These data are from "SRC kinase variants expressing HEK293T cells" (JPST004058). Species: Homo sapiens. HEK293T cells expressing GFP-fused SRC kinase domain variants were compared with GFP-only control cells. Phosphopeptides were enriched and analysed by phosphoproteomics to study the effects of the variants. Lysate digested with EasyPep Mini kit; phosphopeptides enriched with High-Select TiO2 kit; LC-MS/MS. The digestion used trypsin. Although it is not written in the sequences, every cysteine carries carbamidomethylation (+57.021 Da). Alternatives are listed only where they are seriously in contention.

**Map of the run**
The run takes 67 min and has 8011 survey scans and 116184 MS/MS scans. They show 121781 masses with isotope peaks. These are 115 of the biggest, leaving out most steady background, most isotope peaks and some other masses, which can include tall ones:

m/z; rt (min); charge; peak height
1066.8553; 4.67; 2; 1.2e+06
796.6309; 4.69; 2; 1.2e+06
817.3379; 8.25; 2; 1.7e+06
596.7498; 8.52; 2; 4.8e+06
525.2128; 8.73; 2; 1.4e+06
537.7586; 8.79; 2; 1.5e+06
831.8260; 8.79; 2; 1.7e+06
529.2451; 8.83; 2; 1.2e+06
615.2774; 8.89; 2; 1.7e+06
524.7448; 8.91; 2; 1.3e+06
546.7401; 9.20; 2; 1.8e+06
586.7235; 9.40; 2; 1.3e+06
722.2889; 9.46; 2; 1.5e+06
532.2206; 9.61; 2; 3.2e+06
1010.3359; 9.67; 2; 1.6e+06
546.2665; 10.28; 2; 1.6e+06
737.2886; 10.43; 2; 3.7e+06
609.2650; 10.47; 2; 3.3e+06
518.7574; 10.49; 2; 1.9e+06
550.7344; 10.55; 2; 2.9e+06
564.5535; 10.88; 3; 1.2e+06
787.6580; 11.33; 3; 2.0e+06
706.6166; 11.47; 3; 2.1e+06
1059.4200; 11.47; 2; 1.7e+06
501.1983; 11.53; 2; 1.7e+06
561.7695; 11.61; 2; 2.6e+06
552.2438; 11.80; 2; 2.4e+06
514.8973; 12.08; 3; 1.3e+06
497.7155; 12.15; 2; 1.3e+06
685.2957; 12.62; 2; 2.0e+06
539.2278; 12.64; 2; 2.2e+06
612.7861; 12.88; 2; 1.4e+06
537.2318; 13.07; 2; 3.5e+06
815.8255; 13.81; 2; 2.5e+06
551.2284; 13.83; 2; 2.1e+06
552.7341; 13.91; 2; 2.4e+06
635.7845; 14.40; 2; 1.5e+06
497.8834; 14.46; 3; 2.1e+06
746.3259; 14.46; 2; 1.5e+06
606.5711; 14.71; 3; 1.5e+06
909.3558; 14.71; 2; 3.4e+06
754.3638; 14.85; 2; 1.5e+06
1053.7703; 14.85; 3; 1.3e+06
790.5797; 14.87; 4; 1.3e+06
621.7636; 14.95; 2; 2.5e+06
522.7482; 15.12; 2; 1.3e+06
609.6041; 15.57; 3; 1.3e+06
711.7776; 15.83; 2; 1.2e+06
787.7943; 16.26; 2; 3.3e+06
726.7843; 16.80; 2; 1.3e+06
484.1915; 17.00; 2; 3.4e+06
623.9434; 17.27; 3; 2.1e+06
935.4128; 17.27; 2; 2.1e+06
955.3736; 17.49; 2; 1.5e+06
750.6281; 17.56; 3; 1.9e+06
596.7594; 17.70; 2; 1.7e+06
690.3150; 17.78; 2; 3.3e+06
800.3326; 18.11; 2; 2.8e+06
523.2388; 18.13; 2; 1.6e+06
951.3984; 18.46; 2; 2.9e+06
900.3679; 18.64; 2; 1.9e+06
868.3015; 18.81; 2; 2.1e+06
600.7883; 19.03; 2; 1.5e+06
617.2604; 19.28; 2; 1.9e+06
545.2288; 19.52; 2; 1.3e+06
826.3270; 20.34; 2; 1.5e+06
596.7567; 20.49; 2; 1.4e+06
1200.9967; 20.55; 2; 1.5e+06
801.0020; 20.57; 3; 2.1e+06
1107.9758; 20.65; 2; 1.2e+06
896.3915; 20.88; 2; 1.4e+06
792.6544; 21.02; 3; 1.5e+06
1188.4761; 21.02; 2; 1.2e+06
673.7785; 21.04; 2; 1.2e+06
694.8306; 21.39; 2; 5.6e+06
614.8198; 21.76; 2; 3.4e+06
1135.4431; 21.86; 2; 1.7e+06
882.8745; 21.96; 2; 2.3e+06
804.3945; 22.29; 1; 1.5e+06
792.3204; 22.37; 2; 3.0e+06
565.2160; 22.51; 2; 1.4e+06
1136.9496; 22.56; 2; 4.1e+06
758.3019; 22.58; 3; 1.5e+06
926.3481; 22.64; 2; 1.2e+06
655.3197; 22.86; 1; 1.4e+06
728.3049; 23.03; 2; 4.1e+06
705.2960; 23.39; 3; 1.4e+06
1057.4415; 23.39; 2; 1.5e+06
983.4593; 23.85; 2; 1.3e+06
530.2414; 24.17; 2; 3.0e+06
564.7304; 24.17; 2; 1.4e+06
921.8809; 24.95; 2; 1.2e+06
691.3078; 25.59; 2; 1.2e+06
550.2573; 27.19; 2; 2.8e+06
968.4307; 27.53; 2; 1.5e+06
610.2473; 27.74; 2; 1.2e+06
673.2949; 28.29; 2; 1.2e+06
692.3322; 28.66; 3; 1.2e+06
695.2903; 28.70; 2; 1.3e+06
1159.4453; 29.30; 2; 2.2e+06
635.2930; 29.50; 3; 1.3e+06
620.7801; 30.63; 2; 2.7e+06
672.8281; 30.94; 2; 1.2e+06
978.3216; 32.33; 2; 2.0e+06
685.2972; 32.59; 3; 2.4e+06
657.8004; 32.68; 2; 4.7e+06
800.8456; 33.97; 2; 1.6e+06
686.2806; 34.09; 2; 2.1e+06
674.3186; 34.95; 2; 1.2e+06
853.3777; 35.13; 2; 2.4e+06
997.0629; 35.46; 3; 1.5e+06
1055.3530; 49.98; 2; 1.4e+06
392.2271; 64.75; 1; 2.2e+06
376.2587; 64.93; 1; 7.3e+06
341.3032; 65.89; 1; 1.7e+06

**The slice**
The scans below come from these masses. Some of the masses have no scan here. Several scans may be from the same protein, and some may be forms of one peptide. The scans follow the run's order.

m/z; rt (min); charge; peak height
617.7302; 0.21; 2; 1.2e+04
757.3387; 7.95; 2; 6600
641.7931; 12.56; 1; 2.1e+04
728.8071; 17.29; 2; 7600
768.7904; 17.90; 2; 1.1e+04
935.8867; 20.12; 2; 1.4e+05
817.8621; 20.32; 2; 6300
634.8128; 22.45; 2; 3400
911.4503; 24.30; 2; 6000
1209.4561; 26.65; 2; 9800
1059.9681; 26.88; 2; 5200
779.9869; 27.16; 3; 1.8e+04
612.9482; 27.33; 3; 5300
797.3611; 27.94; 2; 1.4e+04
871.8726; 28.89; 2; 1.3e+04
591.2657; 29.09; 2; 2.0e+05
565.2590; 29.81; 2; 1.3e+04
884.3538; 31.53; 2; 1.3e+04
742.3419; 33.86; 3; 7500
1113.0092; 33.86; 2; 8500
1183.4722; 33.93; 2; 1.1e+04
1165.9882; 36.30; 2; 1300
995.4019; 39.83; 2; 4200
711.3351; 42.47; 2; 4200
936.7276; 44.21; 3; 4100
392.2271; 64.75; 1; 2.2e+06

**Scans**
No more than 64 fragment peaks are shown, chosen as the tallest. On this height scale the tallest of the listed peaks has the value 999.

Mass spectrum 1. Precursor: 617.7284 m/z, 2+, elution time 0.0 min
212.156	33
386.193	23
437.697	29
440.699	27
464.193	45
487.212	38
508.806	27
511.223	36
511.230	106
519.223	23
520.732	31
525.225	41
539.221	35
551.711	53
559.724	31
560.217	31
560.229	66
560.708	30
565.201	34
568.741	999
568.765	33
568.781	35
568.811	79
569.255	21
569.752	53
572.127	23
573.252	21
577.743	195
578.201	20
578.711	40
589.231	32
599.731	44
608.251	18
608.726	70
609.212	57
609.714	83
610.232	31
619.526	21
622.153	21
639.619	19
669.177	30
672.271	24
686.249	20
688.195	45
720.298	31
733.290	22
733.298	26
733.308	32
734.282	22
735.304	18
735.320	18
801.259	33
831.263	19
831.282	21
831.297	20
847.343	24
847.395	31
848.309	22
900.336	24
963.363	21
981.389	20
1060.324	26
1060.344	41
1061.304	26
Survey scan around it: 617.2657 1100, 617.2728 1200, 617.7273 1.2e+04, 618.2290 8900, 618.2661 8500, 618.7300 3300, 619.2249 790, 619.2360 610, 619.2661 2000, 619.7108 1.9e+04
Fragment ions: 519.22 is y4+, 560.22 is y8++, 831.26 is b6+, 1060.34 is b8+ +ND, 669.18 is y5-NH3+, 511.22 is y8-H3PO4++, 551.71 is y8-NH3++, 733.29 is b6-H3PO4+, 847.34 is b7-H3PO4+, 568.74 is precursor-H3PO4++, 608.73 is precursor-H2O++, 609.21 is precursor-NH3++, 609.71 is precursor-NH3++ isotope
Best hit: DRYNS(+79.97)DNDR
Confidence: 75%
Runners-up: DRY(+79.97)NSDNDR (prob. 20%)
Localization is not certain.
From: RNA-binding protein 15 (RBM15, Q96T37)

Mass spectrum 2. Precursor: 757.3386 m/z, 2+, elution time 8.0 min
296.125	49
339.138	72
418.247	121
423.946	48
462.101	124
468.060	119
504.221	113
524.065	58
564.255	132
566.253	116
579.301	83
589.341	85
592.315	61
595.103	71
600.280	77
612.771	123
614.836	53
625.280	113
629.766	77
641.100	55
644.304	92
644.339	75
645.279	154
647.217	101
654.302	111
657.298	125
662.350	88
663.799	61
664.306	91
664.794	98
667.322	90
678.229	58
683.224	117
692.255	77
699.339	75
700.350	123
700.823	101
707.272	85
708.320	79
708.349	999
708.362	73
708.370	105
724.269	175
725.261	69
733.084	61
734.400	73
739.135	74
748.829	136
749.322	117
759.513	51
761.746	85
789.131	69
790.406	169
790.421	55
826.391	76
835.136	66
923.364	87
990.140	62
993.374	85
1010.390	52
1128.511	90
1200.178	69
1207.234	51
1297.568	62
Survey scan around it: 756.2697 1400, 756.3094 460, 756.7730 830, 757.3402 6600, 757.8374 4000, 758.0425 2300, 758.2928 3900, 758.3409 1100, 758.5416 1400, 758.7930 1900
Fragment ions: 662.35 is y8+, 790.41 is y10+ +GA, 724.27 is b7+, 923.36 is b10+ +GAA, 1010.39 is b11+ +S, 644.34 is y8-H2O+, 644.30 is y16-H3PO4++, 993.37 is b11-NH3+, 564.26 is b14-H3PO4++, 339.14 is a3+, 708.35 is precursor-H3PO4++, 748.83 is precursor-NH3++
Best hit: KAS(+79.97)GGQDGAASSAGAAK
Confidence: 90%
From: Nucleolar pre-ribosomal-associated protein 1 (URB1, O60287)

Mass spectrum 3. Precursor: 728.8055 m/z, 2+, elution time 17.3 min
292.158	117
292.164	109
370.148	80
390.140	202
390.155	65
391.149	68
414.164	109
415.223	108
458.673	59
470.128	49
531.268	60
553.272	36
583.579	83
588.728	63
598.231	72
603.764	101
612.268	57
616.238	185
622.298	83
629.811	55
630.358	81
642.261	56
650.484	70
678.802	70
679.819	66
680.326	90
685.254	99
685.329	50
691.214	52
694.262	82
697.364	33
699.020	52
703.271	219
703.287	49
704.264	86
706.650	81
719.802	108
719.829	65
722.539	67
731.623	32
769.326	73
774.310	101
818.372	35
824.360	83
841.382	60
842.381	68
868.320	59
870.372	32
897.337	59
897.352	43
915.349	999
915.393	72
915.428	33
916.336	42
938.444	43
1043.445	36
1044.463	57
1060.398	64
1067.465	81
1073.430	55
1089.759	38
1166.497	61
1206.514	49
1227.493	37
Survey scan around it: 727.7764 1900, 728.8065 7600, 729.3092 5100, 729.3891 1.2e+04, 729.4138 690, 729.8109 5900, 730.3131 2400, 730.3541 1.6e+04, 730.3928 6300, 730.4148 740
Fragment ions: 390.14 is y2+ +Y(+79.97)K, 616.24 is y4+ +PE, 703.27 is y5+ +S, 915.35 is y7+ +PD, 1043.45 is y8+ +K, 1206.51 is y9+ +Y, 603.76 is y9++, 414.16 is b3+ +SYY, 841.38 is b7+, 938.44 is b8+ +P, 1067.47 is b9+ +E, 598.23 is y4-H2O+, 685.25 is y5-H2O+, 897.34 is y7-H2O+, 622.30 is b5-NH3+, 824.36 is b7-NH3+, 679.82 is precursor-H3PO4++, 719.80 is precursor-H2O++, 292.16 is internal YK, 680.33 is precursor-H3PO4++ isotope
Best hit: SYYKPDSPEY(+79.97)K
Confidence: 99%
From: Protein polybromo-1 (PBRM1, Q86U86)

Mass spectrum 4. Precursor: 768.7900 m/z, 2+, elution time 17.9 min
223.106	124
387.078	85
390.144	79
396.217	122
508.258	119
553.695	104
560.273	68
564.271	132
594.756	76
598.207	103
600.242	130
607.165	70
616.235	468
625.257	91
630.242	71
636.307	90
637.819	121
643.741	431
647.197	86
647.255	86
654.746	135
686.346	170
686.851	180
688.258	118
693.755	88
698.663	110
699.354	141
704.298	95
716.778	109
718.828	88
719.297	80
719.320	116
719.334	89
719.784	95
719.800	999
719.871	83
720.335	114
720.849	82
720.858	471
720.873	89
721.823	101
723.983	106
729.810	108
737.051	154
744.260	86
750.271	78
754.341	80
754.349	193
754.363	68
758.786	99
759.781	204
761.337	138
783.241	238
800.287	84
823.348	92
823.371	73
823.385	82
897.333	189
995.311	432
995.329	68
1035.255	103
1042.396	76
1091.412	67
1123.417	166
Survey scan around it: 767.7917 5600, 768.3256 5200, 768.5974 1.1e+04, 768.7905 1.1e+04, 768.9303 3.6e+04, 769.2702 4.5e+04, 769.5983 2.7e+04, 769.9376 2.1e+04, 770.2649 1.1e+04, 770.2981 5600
Compared with scan 3, this peptide measures about 79.97 Da heavier. Shared peaks include scan 3's y2+ and y4+. Moved by the same mass, divided by the ion's charge: that scan's y5+ to 783.24, y7+ to 995.31, y8+ to 1123.42, y9++ to 643.74.
Fragment ions: 390.14 is y2+ +Y(+79.97)K, 616.24 is y4+ +PE, 783.24 is y5+ +S(+79.97), 995.31 is y7+ +PD, 1123.42 is y8+ +K, 643.74 is y9++ +Y, 754.34 is b6+, 800.29 is y6-H3PO4+, 897.33 is y7-H3PO4+, 553.70 is y8-NH3++, 594.76 is y9-H3PO4++, 823.37 is b7-H3PO4+, 223.11 is a2+, 719.80 is precursor-H3PO4++, 759.78 is precursor-H2O++
Best hit: SYYKPDS(+79.97)PEY(+79.97)K
Confidence: 99%
From: Protein polybromo-1 (PBRM1, Q86U86)

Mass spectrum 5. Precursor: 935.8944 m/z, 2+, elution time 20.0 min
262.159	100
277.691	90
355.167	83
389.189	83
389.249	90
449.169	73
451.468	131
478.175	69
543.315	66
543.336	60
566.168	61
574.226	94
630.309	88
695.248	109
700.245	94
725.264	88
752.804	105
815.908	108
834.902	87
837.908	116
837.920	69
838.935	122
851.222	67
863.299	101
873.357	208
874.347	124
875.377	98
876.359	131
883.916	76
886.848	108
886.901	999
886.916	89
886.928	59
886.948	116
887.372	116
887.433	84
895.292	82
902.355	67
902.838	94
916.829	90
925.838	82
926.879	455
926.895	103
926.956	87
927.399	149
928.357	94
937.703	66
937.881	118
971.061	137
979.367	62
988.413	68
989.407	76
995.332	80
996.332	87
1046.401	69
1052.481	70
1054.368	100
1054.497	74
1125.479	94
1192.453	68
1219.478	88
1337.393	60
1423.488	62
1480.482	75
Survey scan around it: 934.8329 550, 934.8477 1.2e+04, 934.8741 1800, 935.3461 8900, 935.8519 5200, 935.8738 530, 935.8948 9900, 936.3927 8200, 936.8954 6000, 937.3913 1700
Fragment ions: no ion series assigned
Best hit: unknown

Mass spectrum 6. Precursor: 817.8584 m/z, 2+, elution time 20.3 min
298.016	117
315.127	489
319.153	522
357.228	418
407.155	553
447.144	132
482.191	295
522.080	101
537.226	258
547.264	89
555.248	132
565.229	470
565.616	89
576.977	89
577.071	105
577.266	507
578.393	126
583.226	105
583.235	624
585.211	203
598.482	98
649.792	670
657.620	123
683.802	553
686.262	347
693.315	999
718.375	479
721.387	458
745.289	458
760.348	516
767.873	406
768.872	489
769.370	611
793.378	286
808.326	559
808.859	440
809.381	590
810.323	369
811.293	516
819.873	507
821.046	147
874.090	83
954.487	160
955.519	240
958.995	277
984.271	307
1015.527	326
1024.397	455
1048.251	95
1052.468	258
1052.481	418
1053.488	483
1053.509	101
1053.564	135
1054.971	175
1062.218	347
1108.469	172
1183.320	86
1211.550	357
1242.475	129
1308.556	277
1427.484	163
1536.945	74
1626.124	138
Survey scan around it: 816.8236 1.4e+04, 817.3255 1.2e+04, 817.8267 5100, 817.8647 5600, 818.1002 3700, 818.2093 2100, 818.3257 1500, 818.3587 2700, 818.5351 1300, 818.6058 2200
Fragment ions: 1052.48 is y10+, 577.27 is y11++ +T, 482.19 is b5+, 583.24 is b6+ +T, 357.23 is y3-H2O+, 954.49 is y10-H3PO4+, 683.80 is y14-H2O++, 407.16 is b4-H2O+, 565.23 is b6-H2O+, 1242.48 is b13-H2O+, 768.87 is precursor-H3PO4++, 808.86 is precursor-H2O++, 769.37 is precursor-H3PO4++ isotope, 1053.49 is y10+ isotope
Best hit: YSSSGTPSSAS(+79.97)PALSR
Confidence: 50%
Runners-up: none of these (prob. 50%)
From: Nuclear factor of activated T-cells, cytoplasmic 4 (NFATC4, Q14934), if the peptide is right

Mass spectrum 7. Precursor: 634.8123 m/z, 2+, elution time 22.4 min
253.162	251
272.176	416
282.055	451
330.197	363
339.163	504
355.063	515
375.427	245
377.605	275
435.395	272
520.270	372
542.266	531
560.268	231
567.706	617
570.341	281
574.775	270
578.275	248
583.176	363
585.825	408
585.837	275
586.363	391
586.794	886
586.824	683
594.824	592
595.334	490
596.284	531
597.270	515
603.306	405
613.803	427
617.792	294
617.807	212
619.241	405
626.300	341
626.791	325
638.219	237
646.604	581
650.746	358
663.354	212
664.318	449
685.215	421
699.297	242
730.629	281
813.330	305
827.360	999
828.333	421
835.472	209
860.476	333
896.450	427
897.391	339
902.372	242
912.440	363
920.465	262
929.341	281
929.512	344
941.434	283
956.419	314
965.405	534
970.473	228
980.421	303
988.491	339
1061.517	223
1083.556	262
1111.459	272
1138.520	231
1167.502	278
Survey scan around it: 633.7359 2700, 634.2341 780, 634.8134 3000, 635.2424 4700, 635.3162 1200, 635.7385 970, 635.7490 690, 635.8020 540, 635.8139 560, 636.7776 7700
Fragment ions: 272.18 is y2+ +PR, 570.34 is y5+ +QLG, 578.28 is y9++, 699.30 is b5+, 827.36 is b6+ +Q, 1138.52 is y9-NH3+, 980.42 is b8-NH3+, 585.83 is precursor-H3PO4++, 626.30 is precursor-NH3++
Best hit: LRDY(+79.97)AQLGPR
Confidence: 90%
From: WASH complex subunit 5 (WASHC5, Q12768)

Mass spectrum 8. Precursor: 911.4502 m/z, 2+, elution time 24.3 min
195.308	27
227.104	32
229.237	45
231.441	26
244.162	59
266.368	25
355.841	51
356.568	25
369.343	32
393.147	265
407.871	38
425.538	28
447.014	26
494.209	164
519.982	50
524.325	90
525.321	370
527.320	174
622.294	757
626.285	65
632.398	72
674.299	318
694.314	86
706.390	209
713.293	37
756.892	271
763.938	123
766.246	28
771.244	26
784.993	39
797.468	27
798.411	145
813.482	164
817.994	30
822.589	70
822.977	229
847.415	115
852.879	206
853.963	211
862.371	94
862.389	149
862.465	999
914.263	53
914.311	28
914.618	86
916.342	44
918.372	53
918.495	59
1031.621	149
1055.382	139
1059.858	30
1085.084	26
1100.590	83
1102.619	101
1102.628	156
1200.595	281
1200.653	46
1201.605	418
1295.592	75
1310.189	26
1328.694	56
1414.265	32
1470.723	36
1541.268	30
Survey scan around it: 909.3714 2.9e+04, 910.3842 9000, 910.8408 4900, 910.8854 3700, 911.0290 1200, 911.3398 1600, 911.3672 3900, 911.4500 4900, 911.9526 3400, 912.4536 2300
Fragment ions: 244.16 is y2+ +PK, 527.32 is y5+ +PSV, 694.31 is y6+ +S(+79.97), 1200.60 is y11+, 1328.69 is y12+ +K, 756.89 is y14++ +PS, 847.42 is y15++ +T(+79.97), 494.21 is b4+, 622.29 is b5+ +K, 1295.59 is b11+, 1102.63 is y11-H3PO4+, 798.41 is y15-H3PO4++, 524.33 is b5-H3PO4+, 862.47 is precursor-H3PO4++
Best hit: KT(+79.97)PSKPPAQLS(+79.97)PSVPK
Confidence: 85%
Runners-up: KTPS(+79.97)KPPAQLS(+79.97)PSVPK (prob. 5%)
Localization is not certain.
From: DNA repair protein XRCC1 (XRCC1, P18887)

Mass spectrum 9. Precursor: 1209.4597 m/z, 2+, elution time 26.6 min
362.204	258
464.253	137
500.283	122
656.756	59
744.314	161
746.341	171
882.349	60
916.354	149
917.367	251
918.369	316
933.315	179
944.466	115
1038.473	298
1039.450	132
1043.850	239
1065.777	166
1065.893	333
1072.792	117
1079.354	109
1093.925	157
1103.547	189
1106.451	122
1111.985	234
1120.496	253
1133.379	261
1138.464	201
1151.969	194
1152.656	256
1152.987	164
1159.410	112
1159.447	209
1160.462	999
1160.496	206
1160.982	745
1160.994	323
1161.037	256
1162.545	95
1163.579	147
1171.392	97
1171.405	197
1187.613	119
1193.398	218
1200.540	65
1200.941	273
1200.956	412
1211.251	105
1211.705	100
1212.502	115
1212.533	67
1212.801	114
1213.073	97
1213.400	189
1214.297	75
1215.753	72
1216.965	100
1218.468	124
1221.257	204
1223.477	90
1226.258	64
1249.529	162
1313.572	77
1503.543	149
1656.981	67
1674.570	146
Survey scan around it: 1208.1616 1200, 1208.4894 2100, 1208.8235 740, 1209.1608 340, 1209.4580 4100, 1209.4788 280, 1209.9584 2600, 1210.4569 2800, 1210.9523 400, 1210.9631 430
Fragment ions: 362.20 is y4+, 917.37 is y9+, 1171.39 is y11+ +S(+79.97)S, 1674.57 is y16+, 744.31 is b6+, 916.35 is b8+ +GD, 1160.46 is precursor-H3PO4++, 1200.94 is precursor-NH3++
Best hit: RDDIEDGDSMIS(+79.97)SATS(+79.97)DTGSAK
Confidence: 10%
Runners-up: RDDIEDGDSMISS(+79.97)ATS(+79.97)DTGSAK (prob. 10%); RDDIEDGDSMIS(+79.97)S(+79.97)ATSDTGSAK (prob. 10%); none of these (prob. 70%)
Localization is not certain.
From: Protein polybromo-1 (PBRM1, Q86U86), if the peptide is right

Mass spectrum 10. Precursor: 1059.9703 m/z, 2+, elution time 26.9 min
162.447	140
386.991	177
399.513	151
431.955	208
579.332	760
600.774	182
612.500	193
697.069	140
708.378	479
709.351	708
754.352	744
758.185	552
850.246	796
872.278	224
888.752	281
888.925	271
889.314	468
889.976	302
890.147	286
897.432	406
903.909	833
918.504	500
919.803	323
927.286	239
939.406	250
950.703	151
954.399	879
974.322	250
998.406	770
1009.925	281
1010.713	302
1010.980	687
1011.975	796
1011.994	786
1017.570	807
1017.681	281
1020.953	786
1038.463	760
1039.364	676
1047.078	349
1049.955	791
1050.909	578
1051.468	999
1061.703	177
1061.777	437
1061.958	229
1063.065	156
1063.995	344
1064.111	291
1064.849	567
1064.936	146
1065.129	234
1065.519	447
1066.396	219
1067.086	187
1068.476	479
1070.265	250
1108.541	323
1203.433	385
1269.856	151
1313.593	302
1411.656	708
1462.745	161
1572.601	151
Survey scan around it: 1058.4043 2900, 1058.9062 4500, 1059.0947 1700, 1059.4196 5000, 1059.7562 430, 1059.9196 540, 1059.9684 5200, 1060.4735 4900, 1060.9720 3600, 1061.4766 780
Fragment ions: 708.38 is b6+, 918.50 is b8+ +PI, 1017.57 is b9+ +V, 1313.59 is y11-H3PO4+, 1010.98 is precursor-H3PO4++, 1051.47 is precursor-NH3++
Best hit: IVETHQPIVET(+79.97)Y(+79.97)YGPGR
Confidence: 25%
Runners-up: IVETHQPIVET(+79.97)YY(+79.97)GPGR (prob. 25%); IVETHQPIVETY(+79.97)Y(+79.97)GPGR (prob. 10%); none of these (prob. 40%)
Localization is not certain.
From: Conserved oligomeric Golgi complex subunit 4 (COG4, Q9H9E3), if the peptide is right

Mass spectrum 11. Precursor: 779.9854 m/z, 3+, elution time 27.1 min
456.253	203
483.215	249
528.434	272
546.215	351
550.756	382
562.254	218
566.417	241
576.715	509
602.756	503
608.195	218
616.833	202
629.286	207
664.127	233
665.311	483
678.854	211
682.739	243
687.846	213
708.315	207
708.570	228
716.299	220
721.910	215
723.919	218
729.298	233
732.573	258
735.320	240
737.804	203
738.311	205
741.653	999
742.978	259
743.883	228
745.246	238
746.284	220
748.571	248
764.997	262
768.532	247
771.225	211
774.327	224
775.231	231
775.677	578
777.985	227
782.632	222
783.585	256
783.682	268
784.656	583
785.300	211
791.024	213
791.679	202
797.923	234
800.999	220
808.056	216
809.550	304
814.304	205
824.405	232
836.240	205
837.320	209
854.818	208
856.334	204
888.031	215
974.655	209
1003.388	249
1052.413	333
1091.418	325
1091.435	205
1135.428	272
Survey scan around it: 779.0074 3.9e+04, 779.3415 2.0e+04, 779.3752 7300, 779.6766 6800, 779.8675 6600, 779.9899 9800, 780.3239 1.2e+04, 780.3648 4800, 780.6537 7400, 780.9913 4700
Fragment ions: 665.31 is y7+, 1091.42 is y11+, 546.22 is y11++, 602.76 is y12++ +I, 629.29 is b5+, 1003.39 is b9+, 837.32 is b15++, 483.22 is b4-NH3+, 737.80 is b14-H3PO4++, 738.31 is b14-H3PO4++ isotope
Best hit: RDDIEDGDSMISS(+79.97)ATSDTGSAK
Confidence: 60%
Runners-up: RDDIEDGDSMIS(+79.97)SATSDTGSAK (prob. 25%); none of these (prob. 15%)
Localization is not certain.
From: Protein polybromo-1 (PBRM1, Q86U86)

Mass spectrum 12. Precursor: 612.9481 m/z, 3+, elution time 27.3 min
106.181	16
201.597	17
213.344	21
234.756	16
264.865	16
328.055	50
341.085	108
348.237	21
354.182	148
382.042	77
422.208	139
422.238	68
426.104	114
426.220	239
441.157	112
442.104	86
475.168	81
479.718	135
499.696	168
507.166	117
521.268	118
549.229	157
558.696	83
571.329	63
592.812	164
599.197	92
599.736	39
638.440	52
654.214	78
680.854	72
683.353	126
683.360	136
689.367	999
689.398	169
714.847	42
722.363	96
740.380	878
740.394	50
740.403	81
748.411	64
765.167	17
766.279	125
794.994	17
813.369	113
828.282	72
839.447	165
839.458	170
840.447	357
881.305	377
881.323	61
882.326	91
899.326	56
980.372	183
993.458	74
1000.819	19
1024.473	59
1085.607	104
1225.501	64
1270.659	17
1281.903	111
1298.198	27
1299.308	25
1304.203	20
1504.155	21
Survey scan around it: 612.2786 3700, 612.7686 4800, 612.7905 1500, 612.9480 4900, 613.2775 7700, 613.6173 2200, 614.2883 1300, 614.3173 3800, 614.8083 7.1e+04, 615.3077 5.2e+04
Fragment ions: 426.22 is y4+, 683.36 is y7+ +ASV, 740.38 is y8+ +G, 839.45 is y9+ +V, 689.37 is y15++, 654.21 is b5+, 899.33 is b8+ +SAS, 1225.50 is b12+, 722.36 is y8-H2O+, 680.85 is y15-NH3++, 442.10 is b3-H2O+, 881.31 is b8-H2O+, 980.37 is b9-H2O+
Best hit: DTY(+79.97)PPSASVVGASVGGHR
Confidence: 85%
Runners-up: none of these (prob. 15%)
From: RNA-binding protein 15 (RBM15, Q96T37)

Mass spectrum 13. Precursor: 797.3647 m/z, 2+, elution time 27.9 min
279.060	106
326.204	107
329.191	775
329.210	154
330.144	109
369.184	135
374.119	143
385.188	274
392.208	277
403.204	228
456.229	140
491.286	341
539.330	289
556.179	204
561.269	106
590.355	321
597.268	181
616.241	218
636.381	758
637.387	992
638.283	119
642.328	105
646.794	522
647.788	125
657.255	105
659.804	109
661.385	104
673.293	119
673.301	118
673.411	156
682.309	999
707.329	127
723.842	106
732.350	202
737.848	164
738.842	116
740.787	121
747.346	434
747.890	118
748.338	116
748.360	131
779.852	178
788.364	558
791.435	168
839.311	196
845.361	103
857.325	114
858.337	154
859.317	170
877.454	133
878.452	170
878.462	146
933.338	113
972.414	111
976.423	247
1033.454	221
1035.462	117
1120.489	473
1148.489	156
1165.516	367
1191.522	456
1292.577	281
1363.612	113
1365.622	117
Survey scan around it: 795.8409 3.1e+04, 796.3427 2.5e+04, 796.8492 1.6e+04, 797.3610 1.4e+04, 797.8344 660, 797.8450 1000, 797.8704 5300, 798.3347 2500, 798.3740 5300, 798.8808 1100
Fragment ions: 392.21 is y4+, 491.29 is y5+ +V, 590.36 is y6+ +V, 661.39 is y7+ +A, 1033.45 is y9+ +Y(+79.97)E, 1120.49 is y10+ +S, 1191.52 is y11+ +A, 1292.58 is y12+ +T, 646.79 is y12++, 1363.61 is y13+ +A, 682.31 is y13++, 403.20 is b4+, 561.27 is b6+ +AS, 933.34 is b8+ +Y(+79.97)E, 638.28 is y12-NH3++, 673.30 is y13-H2O++, 385.19 is b4-H2O+, 456.23 is b5-H2O+, 788.36 is precursor-H2O++
Best hit: MVATASY(+79.97)EAVVSGTK
Confidence: 99%
From: Nuclear factor of activated T-cells, cytoplasmic 4 (NFATC4, Q14934)

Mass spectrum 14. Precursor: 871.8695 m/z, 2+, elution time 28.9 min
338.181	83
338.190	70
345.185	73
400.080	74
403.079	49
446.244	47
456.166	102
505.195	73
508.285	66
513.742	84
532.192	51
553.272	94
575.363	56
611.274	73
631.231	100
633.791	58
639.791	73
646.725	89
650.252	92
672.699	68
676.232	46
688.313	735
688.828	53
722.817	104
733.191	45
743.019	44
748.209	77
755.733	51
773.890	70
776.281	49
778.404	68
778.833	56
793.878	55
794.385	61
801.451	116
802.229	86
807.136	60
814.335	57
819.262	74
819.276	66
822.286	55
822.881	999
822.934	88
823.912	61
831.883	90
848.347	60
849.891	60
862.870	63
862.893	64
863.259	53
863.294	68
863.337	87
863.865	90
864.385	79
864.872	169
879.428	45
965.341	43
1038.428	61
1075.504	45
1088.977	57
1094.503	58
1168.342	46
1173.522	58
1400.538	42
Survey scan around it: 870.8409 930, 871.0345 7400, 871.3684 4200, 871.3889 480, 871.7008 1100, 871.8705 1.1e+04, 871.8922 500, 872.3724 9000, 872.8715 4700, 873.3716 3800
Fragment ions: 338.18 is y2+ +YR, 611.27 is y10++, 639.79 is y11++ +G, 688.31 is y12++ +P, 650.25 is b7+, 722.82 is y13-H3PO4++, 822.88 is precursor-H3PO4++, 862.87 is precursor-H2O++
Best hit: SLS(+79.97)PGGAALGY(+79.97)RDYR
Confidence: 70%
Runners-up: SLS(+79.97)PGGAALGYRDY(+79.97)R (prob. 10%); S(+79.97)LSPGGAALGY(+79.97)RDYR (prob. 10%)
Localization is not certain.
From: RNA-binding protein 15 (RBM15, Q96T37)

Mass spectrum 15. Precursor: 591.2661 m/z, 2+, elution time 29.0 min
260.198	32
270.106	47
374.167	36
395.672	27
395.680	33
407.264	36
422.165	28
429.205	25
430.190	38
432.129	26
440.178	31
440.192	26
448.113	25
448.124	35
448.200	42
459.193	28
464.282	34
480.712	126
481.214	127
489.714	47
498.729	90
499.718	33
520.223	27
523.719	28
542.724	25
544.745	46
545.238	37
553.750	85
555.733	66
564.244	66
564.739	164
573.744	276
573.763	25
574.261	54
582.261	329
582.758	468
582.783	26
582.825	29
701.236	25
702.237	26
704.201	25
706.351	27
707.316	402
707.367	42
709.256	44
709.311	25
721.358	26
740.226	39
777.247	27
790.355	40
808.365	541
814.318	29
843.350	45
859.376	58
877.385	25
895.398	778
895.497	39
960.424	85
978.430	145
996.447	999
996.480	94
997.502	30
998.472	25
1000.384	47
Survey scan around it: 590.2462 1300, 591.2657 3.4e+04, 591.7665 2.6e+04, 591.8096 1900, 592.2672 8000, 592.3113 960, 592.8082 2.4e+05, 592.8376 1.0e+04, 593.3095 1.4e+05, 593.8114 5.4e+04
Fragment ions: 260.20 is y2+ +LK, 407.26 is y3+ +F, 464.28 is y4+ +G, 707.32 is y5+ +Y(+79.97), 808.37 is y6+ +T, 895.40 is y7+ +S, 448.20 is y7++, 996.45 is y8+ +T, 498.73 is y8++, 374.17 is b4+, 790.36 is y6-H2O+, 395.68 is y6-H2O++, 877.39 is y7-H2O+, 978.43 is y8-H2O+, 489.71 is y8-H2O++, 553.75 is y9-H2O++, 270.11 is b3-NH3+, 582.26 is precursor-H2O++, 582.76 is precursor-NH3++, 448.12 is internal Y(+79.97)GF
Best hit: GQTSTY(+79.97)GFLK
Confidence: 99%
From: RNA-binding protein 15 (RBM15, Q96T37)

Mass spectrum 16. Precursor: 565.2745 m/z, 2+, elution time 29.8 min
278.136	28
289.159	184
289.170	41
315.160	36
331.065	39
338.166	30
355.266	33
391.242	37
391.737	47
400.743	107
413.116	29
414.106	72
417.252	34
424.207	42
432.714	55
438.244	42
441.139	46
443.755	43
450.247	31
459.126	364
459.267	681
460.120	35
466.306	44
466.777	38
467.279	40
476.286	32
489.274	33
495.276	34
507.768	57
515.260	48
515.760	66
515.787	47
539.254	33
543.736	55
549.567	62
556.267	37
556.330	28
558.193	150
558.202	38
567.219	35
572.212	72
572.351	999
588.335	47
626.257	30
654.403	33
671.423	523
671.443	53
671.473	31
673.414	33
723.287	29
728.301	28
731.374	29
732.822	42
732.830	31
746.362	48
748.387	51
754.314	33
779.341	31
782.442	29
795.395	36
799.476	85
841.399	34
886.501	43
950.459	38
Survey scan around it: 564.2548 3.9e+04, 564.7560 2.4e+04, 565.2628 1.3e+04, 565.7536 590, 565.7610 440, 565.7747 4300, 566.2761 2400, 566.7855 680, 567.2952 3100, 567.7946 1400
Fragment ions: 289.16 is y3+ +GGR, 459.27 is y5+ +GL, 572.35 is y6+ +L, 671.42 is y7+ +V, 799.48 is y8+ +Q, 886.50 is y9+ +S, 443.76 is y9++, 331.07 is b2+ +Y(+79.97)S, 459.13 is b3+ +Q, 558.19 is b4+ +V, 728.30 is b6+ +LG, 841.40 is b7+ +L, 654.40 is y7-NH3+, 782.44 is y8-NH3+, 391.74 is y8-NH3++, 556.27 is precursor-H2O++
Best hit: Y(+79.97)SQVLGLGGR
Confidence: 95%
From: DNA repair protein XRCC1 (XRCC1, P18887)

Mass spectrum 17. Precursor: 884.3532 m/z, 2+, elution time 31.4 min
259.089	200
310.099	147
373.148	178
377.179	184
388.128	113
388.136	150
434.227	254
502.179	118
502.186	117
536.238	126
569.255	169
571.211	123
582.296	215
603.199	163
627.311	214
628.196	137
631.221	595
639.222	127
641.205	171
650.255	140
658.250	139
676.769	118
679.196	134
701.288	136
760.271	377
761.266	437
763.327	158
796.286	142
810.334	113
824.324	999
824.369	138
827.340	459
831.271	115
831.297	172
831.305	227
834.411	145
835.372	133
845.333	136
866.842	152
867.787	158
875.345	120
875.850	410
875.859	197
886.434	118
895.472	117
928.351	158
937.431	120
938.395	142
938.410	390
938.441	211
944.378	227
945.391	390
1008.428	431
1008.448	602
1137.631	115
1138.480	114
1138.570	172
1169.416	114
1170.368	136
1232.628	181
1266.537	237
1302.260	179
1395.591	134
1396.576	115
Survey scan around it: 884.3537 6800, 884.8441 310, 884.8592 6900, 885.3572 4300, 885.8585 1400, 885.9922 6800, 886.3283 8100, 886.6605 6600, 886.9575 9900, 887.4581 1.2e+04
Fragment ions: 434.23 is y4+, 824.32 is y6+ +Y(+79.97)F, 1008.45 is y8+ +AI, 569.26 is y9++ +E, 1266.54 is y10+ +E, 1395.59 is y11+ +E, 827.34 is y13++ +EE, 502.18 is b4+, 631.22 is b5+ +E, 760.27 is b6+ +E, 831.30 is b7+ +A, 944.38 is b8+ +I, 1169.42 is b9-H2O+, 1170.37 is b9-NH3+, 835.37 is precursor-H3PO4++, 875.35 is precursor-H2O++, 875.85 is precursor-NH3++, 388.14 is internal EEE
Best hit: NEEEEEAIY(+79.97)FSAEK
Confidence: 99%
From: Stromal interaction molecule 2 (STIM2, Q9P246)

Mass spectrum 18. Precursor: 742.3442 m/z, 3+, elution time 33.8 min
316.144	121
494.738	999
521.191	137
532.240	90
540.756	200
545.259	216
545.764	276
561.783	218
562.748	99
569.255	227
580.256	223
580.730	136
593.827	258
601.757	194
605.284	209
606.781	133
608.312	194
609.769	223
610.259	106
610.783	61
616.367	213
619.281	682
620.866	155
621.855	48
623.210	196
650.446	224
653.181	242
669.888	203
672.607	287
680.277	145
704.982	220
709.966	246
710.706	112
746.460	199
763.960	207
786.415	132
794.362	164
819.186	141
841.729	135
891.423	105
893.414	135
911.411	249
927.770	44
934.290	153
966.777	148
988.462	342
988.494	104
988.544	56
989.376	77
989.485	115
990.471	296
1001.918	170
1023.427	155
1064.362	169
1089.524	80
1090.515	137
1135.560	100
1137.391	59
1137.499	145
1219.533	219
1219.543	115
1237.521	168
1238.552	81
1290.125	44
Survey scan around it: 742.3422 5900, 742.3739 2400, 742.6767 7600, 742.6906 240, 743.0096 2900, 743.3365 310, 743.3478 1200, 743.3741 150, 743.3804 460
Fragment ions: 794.36 is y8+, 891.42 is y9+ +P, 988.46 is y10+ +P, 494.74 is y10++, 1089.52 is y11+ +T, 545.26 is y11++, 680.28 is b6+, 1023.43 is b9+ +LDD, 619.28 is b11++ +LT, 1219.53 is b11-H2O+, 545.76 is y11++ isotope
Best hit: ARS(+79.97)VDALDDLTPPSTAESGSR
Confidence: 90%
From: Lipolysis-stimulated lipoprotein receptor (LSR, Q86X29)

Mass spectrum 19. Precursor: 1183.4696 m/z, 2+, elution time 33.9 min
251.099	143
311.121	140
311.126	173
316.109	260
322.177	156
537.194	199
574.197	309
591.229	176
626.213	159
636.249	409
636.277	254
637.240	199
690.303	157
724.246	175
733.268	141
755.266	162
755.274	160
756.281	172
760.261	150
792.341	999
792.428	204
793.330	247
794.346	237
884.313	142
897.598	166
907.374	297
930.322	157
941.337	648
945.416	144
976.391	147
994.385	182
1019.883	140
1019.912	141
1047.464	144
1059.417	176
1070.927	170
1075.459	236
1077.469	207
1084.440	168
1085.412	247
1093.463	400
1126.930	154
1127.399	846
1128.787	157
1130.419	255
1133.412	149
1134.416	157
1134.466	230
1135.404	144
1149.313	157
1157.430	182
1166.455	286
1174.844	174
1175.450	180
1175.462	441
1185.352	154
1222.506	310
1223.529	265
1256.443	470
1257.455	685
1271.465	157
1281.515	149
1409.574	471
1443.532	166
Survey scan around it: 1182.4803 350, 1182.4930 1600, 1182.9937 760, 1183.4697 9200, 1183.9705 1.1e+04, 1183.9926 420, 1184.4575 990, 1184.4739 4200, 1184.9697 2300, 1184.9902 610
Fragment ions: no ion series assigned
Best hit: unassigned

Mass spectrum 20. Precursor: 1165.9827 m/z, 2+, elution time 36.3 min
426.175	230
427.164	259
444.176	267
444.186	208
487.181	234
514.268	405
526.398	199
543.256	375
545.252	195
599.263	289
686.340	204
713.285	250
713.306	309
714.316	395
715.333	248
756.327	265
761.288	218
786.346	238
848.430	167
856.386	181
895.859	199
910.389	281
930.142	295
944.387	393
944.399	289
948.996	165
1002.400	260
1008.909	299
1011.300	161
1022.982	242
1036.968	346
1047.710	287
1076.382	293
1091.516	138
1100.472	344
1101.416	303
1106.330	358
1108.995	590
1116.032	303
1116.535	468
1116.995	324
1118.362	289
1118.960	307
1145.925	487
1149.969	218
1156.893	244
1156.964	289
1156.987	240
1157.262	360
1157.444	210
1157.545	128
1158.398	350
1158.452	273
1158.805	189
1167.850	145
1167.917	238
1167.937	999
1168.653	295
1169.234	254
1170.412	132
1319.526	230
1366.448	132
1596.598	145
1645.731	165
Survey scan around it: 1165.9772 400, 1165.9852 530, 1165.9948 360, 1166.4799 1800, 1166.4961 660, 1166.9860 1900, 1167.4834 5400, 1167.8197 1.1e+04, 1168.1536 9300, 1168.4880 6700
Fragment ions: 599.26 is y5+, 713.31 is y6+ +N, 944.39 is y17++, 1008.91 is y18++ +E, 444.19 is b3+ +QWE, 543.26 is b4+ +V, 856.39 is b7+ +PDT, 426.18 is b3-H2O+, 427.16 is b3-NH3+, 910.39 is b8-NH3+, 1117.00 is precursor-H3PO4++, 1156.99 is precursor-H2O++
Best hit: QWEVPDTASECDSLNS(+79.97)SIGR
Confidence: 75%
Runners-up: QWEVPDTASECDSLNSS(+79.97)IGR (prob. 10%); QWEVPDTASECDS(+79.97)LNSSIGR (prob. 5%)
Localization is not certain.
From: Stromal interaction molecule 2 (STIM2, Q9P246)

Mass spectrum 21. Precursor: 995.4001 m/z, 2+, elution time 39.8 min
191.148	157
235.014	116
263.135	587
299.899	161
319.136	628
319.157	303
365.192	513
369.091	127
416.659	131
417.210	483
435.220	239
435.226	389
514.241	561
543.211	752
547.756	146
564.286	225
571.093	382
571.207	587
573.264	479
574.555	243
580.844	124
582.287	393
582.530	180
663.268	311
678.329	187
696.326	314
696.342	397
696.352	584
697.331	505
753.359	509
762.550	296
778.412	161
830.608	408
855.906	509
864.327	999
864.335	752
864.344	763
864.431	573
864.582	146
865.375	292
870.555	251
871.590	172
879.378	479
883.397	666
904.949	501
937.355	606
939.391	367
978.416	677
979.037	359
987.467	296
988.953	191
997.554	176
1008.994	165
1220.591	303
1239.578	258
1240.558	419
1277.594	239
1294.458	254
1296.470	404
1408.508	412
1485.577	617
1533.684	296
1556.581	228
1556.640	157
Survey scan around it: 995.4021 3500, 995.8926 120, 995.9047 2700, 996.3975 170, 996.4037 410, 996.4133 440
Fragment ions: 1294.46 is y10+, 1408.51 is y11+ +N, 864.34 is y14++ +TAF, 263.14 is b2+ +YV, 435.23 is b4+ +TA, 582.29 is b5+ +F, 696.34 is b6+ +N, 753.36 is b7+ +G, 417.21 is b4-H2O+, 564.29 is b5-H2O+, 678.33 is b6-H2O+, 865.38 is b8-NH3+
Best hit: YVTAFNGELEDY(+79.97)MSDR
Confidence: 85%
Runners-up: none of these (prob. 15%)
From: DNA repair protein XRCC1 (XRCC1, P18887)

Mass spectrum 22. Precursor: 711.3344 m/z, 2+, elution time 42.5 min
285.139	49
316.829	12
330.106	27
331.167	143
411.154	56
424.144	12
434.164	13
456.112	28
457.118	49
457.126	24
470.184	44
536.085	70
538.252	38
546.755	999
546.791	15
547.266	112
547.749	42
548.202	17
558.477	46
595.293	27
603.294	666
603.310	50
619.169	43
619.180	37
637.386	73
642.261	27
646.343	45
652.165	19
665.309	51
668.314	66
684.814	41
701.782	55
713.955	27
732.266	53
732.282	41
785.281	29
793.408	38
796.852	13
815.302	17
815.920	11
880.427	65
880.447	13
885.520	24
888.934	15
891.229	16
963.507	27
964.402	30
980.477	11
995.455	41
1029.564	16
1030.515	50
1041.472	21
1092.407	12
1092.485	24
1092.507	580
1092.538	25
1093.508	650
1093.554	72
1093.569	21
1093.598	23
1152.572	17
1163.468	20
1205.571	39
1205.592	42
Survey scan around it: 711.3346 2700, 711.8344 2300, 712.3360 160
Fragment ions: 880.43 is y6+, 995.46 is y7+ +D, 1092.51 is y8+ +P, 546.76 is y8++, 1205.59 is y9+ +L, 603.29 is y9++, 785.28 is b6+, 619.18 is internal PDY(+79.97)Y, 732.27 is internal PDY(+79.97)YL, 1093.51 is y8+ isotope
Best hit: SELPDY(+79.97)YLTIK
Confidence: 99%
From: Protein polybromo-1 (PBRM1, Q86U86)

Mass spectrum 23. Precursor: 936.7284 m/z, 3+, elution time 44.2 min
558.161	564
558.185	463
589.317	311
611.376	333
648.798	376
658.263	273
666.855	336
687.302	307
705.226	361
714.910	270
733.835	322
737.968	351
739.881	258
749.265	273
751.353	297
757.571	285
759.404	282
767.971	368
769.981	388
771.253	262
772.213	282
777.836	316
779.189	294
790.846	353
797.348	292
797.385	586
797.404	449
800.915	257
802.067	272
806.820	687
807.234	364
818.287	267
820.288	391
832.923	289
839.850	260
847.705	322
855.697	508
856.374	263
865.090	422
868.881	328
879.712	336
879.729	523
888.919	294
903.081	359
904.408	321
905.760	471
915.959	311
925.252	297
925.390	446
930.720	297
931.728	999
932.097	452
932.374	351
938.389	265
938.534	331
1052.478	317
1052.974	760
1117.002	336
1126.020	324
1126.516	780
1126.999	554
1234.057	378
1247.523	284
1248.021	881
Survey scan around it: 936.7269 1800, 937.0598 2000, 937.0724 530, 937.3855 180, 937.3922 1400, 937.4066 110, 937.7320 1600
Fragment ions: 1052.48 is y17++, 1126.02 is y18++ +F, 1247.52 is y19++ +Y(+79.97), 855.70 is y20+++ +A, 558.16 is b5+, 705.23 is b6+ +F, 1117.00 is y18-H2O++, 1234.06 is y20-H3PO4++, 930.72 is precursor-H2O+++, 1052.97 is y17++ isotope, 1126.52 is y18++ isotope
Best hit: DGAAY(+79.97)FYGPIFIHPEET(+79.97)EHEPTK
Confidence: 30%
Runners-up: DGAAY(+79.97)FY(+79.97)GPIFIHPEETEHEPTK (prob. 20%); DGAAY(+79.97)FYGPIFIHPEETEHEPT(+79.97)K (prob. 10%); none of these (prob. 40%)
Localization is not certain.
From: Protein polybromo-1 (PBRM1, Q86U86), if the peptide is right

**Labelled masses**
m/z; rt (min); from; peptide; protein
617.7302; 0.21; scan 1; DRYNS(+79.97)DNDR (site uncertain); RBM15
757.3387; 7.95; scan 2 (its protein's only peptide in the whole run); KAS(+79.97)GGQDGAASSAGAAK; URB1 (rests on one peptide)
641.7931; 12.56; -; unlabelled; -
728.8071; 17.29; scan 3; SYYKPDSPEY(+79.97)K; PBRM1
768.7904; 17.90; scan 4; SYYKPDS(+79.97)PEY(+79.97)K; PBRM1
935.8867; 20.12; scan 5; unlabelled; -
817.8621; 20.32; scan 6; YSSSGTPSSAS(+79.97)PALSR (uncertain); NFATC4, if the peptide is right
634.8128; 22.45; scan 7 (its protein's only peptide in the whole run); LRDY(+79.97)AQLGPR; WASHC5 (rests on one peptide)
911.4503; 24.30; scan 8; KT(+79.97)PSKPPAQLS(+79.97)PSVPK (site uncertain); XRCC1
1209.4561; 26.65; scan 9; RDDIEDGDSMIS(+79.97)SATS(+79.97)DTGSAK (only a guess); PBRM1, if the peptide is right
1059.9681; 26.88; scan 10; IVETHQPIVET(+79.97)Y(+79.97)YGPGR (only a guess); COG4, if the peptide is right
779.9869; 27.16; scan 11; RDDIEDGDSMISS(+79.97)ATSDTGSAK (site uncertain); PBRM1
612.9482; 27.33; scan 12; DTY(+79.97)PPSASVVGASVGGHR; RBM15
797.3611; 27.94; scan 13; MVATASY(+79.97)EAVVSGTK; NFATC4
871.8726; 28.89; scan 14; SLS(+79.97)PGGAALGY(+79.97)RDYR (site uncertain); RBM15
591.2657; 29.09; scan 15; GQTSTY(+79.97)GFLK; RBM15
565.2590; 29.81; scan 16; Y(+79.97)SQVLGLGGR; XRCC1
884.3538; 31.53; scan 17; NEEEEEAIY(+79.97)FSAEK; STIM2
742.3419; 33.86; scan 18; ARS(+79.97)VDALDDLTPPSTAESGSR; LSR
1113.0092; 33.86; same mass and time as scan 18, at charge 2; ARS(+79.97)VDALDDLTPPSTAESGSR; LSR
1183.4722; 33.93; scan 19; unlabelled; -
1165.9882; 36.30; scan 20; QWEVPDTASECDSLNS(+79.97)SIGR (site uncertain); STIM2
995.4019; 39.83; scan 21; YVTAFNGELEDY(+79.97)MSDR; XRCC1
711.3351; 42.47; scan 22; SELPDY(+79.97)YLTIK; PBRM1
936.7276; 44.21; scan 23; DGAAY(+79.97)FYGPIFIHPEET(+79.97)EHEPTK (only a guess); PBRM1, if the peptide is right
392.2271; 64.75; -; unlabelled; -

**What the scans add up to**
- Scans 1, 12, 14 and 15: 4 peptides of RNA-binding protein 15 (RBM15, Q96T37). These scans cover residues 264-281, 292-306, 411-420 and 682-690 of its 977 residues.
- Scans 3, 4, 11 and 22: 3 peptides of Protein polybromo-1 (PBRM1, Q86U86). These scans cover residues 125-135, 490-511 and 691-701 of its 1689 residues. Scans 9 and 23 may belong here too.
- Scans 8, 16 and 21: 3 peptides of DNA repair protein XRCC1 (XRCC1, P18887). These scans cover residues 256-271, 370-379 and 565-580 of its 633 residues.
- Scans 17 and 20: 2 peptides of Stromal interaction molecule 2 (STIM2, Q9P246). These scans cover residues 573-606 of its 746 residues.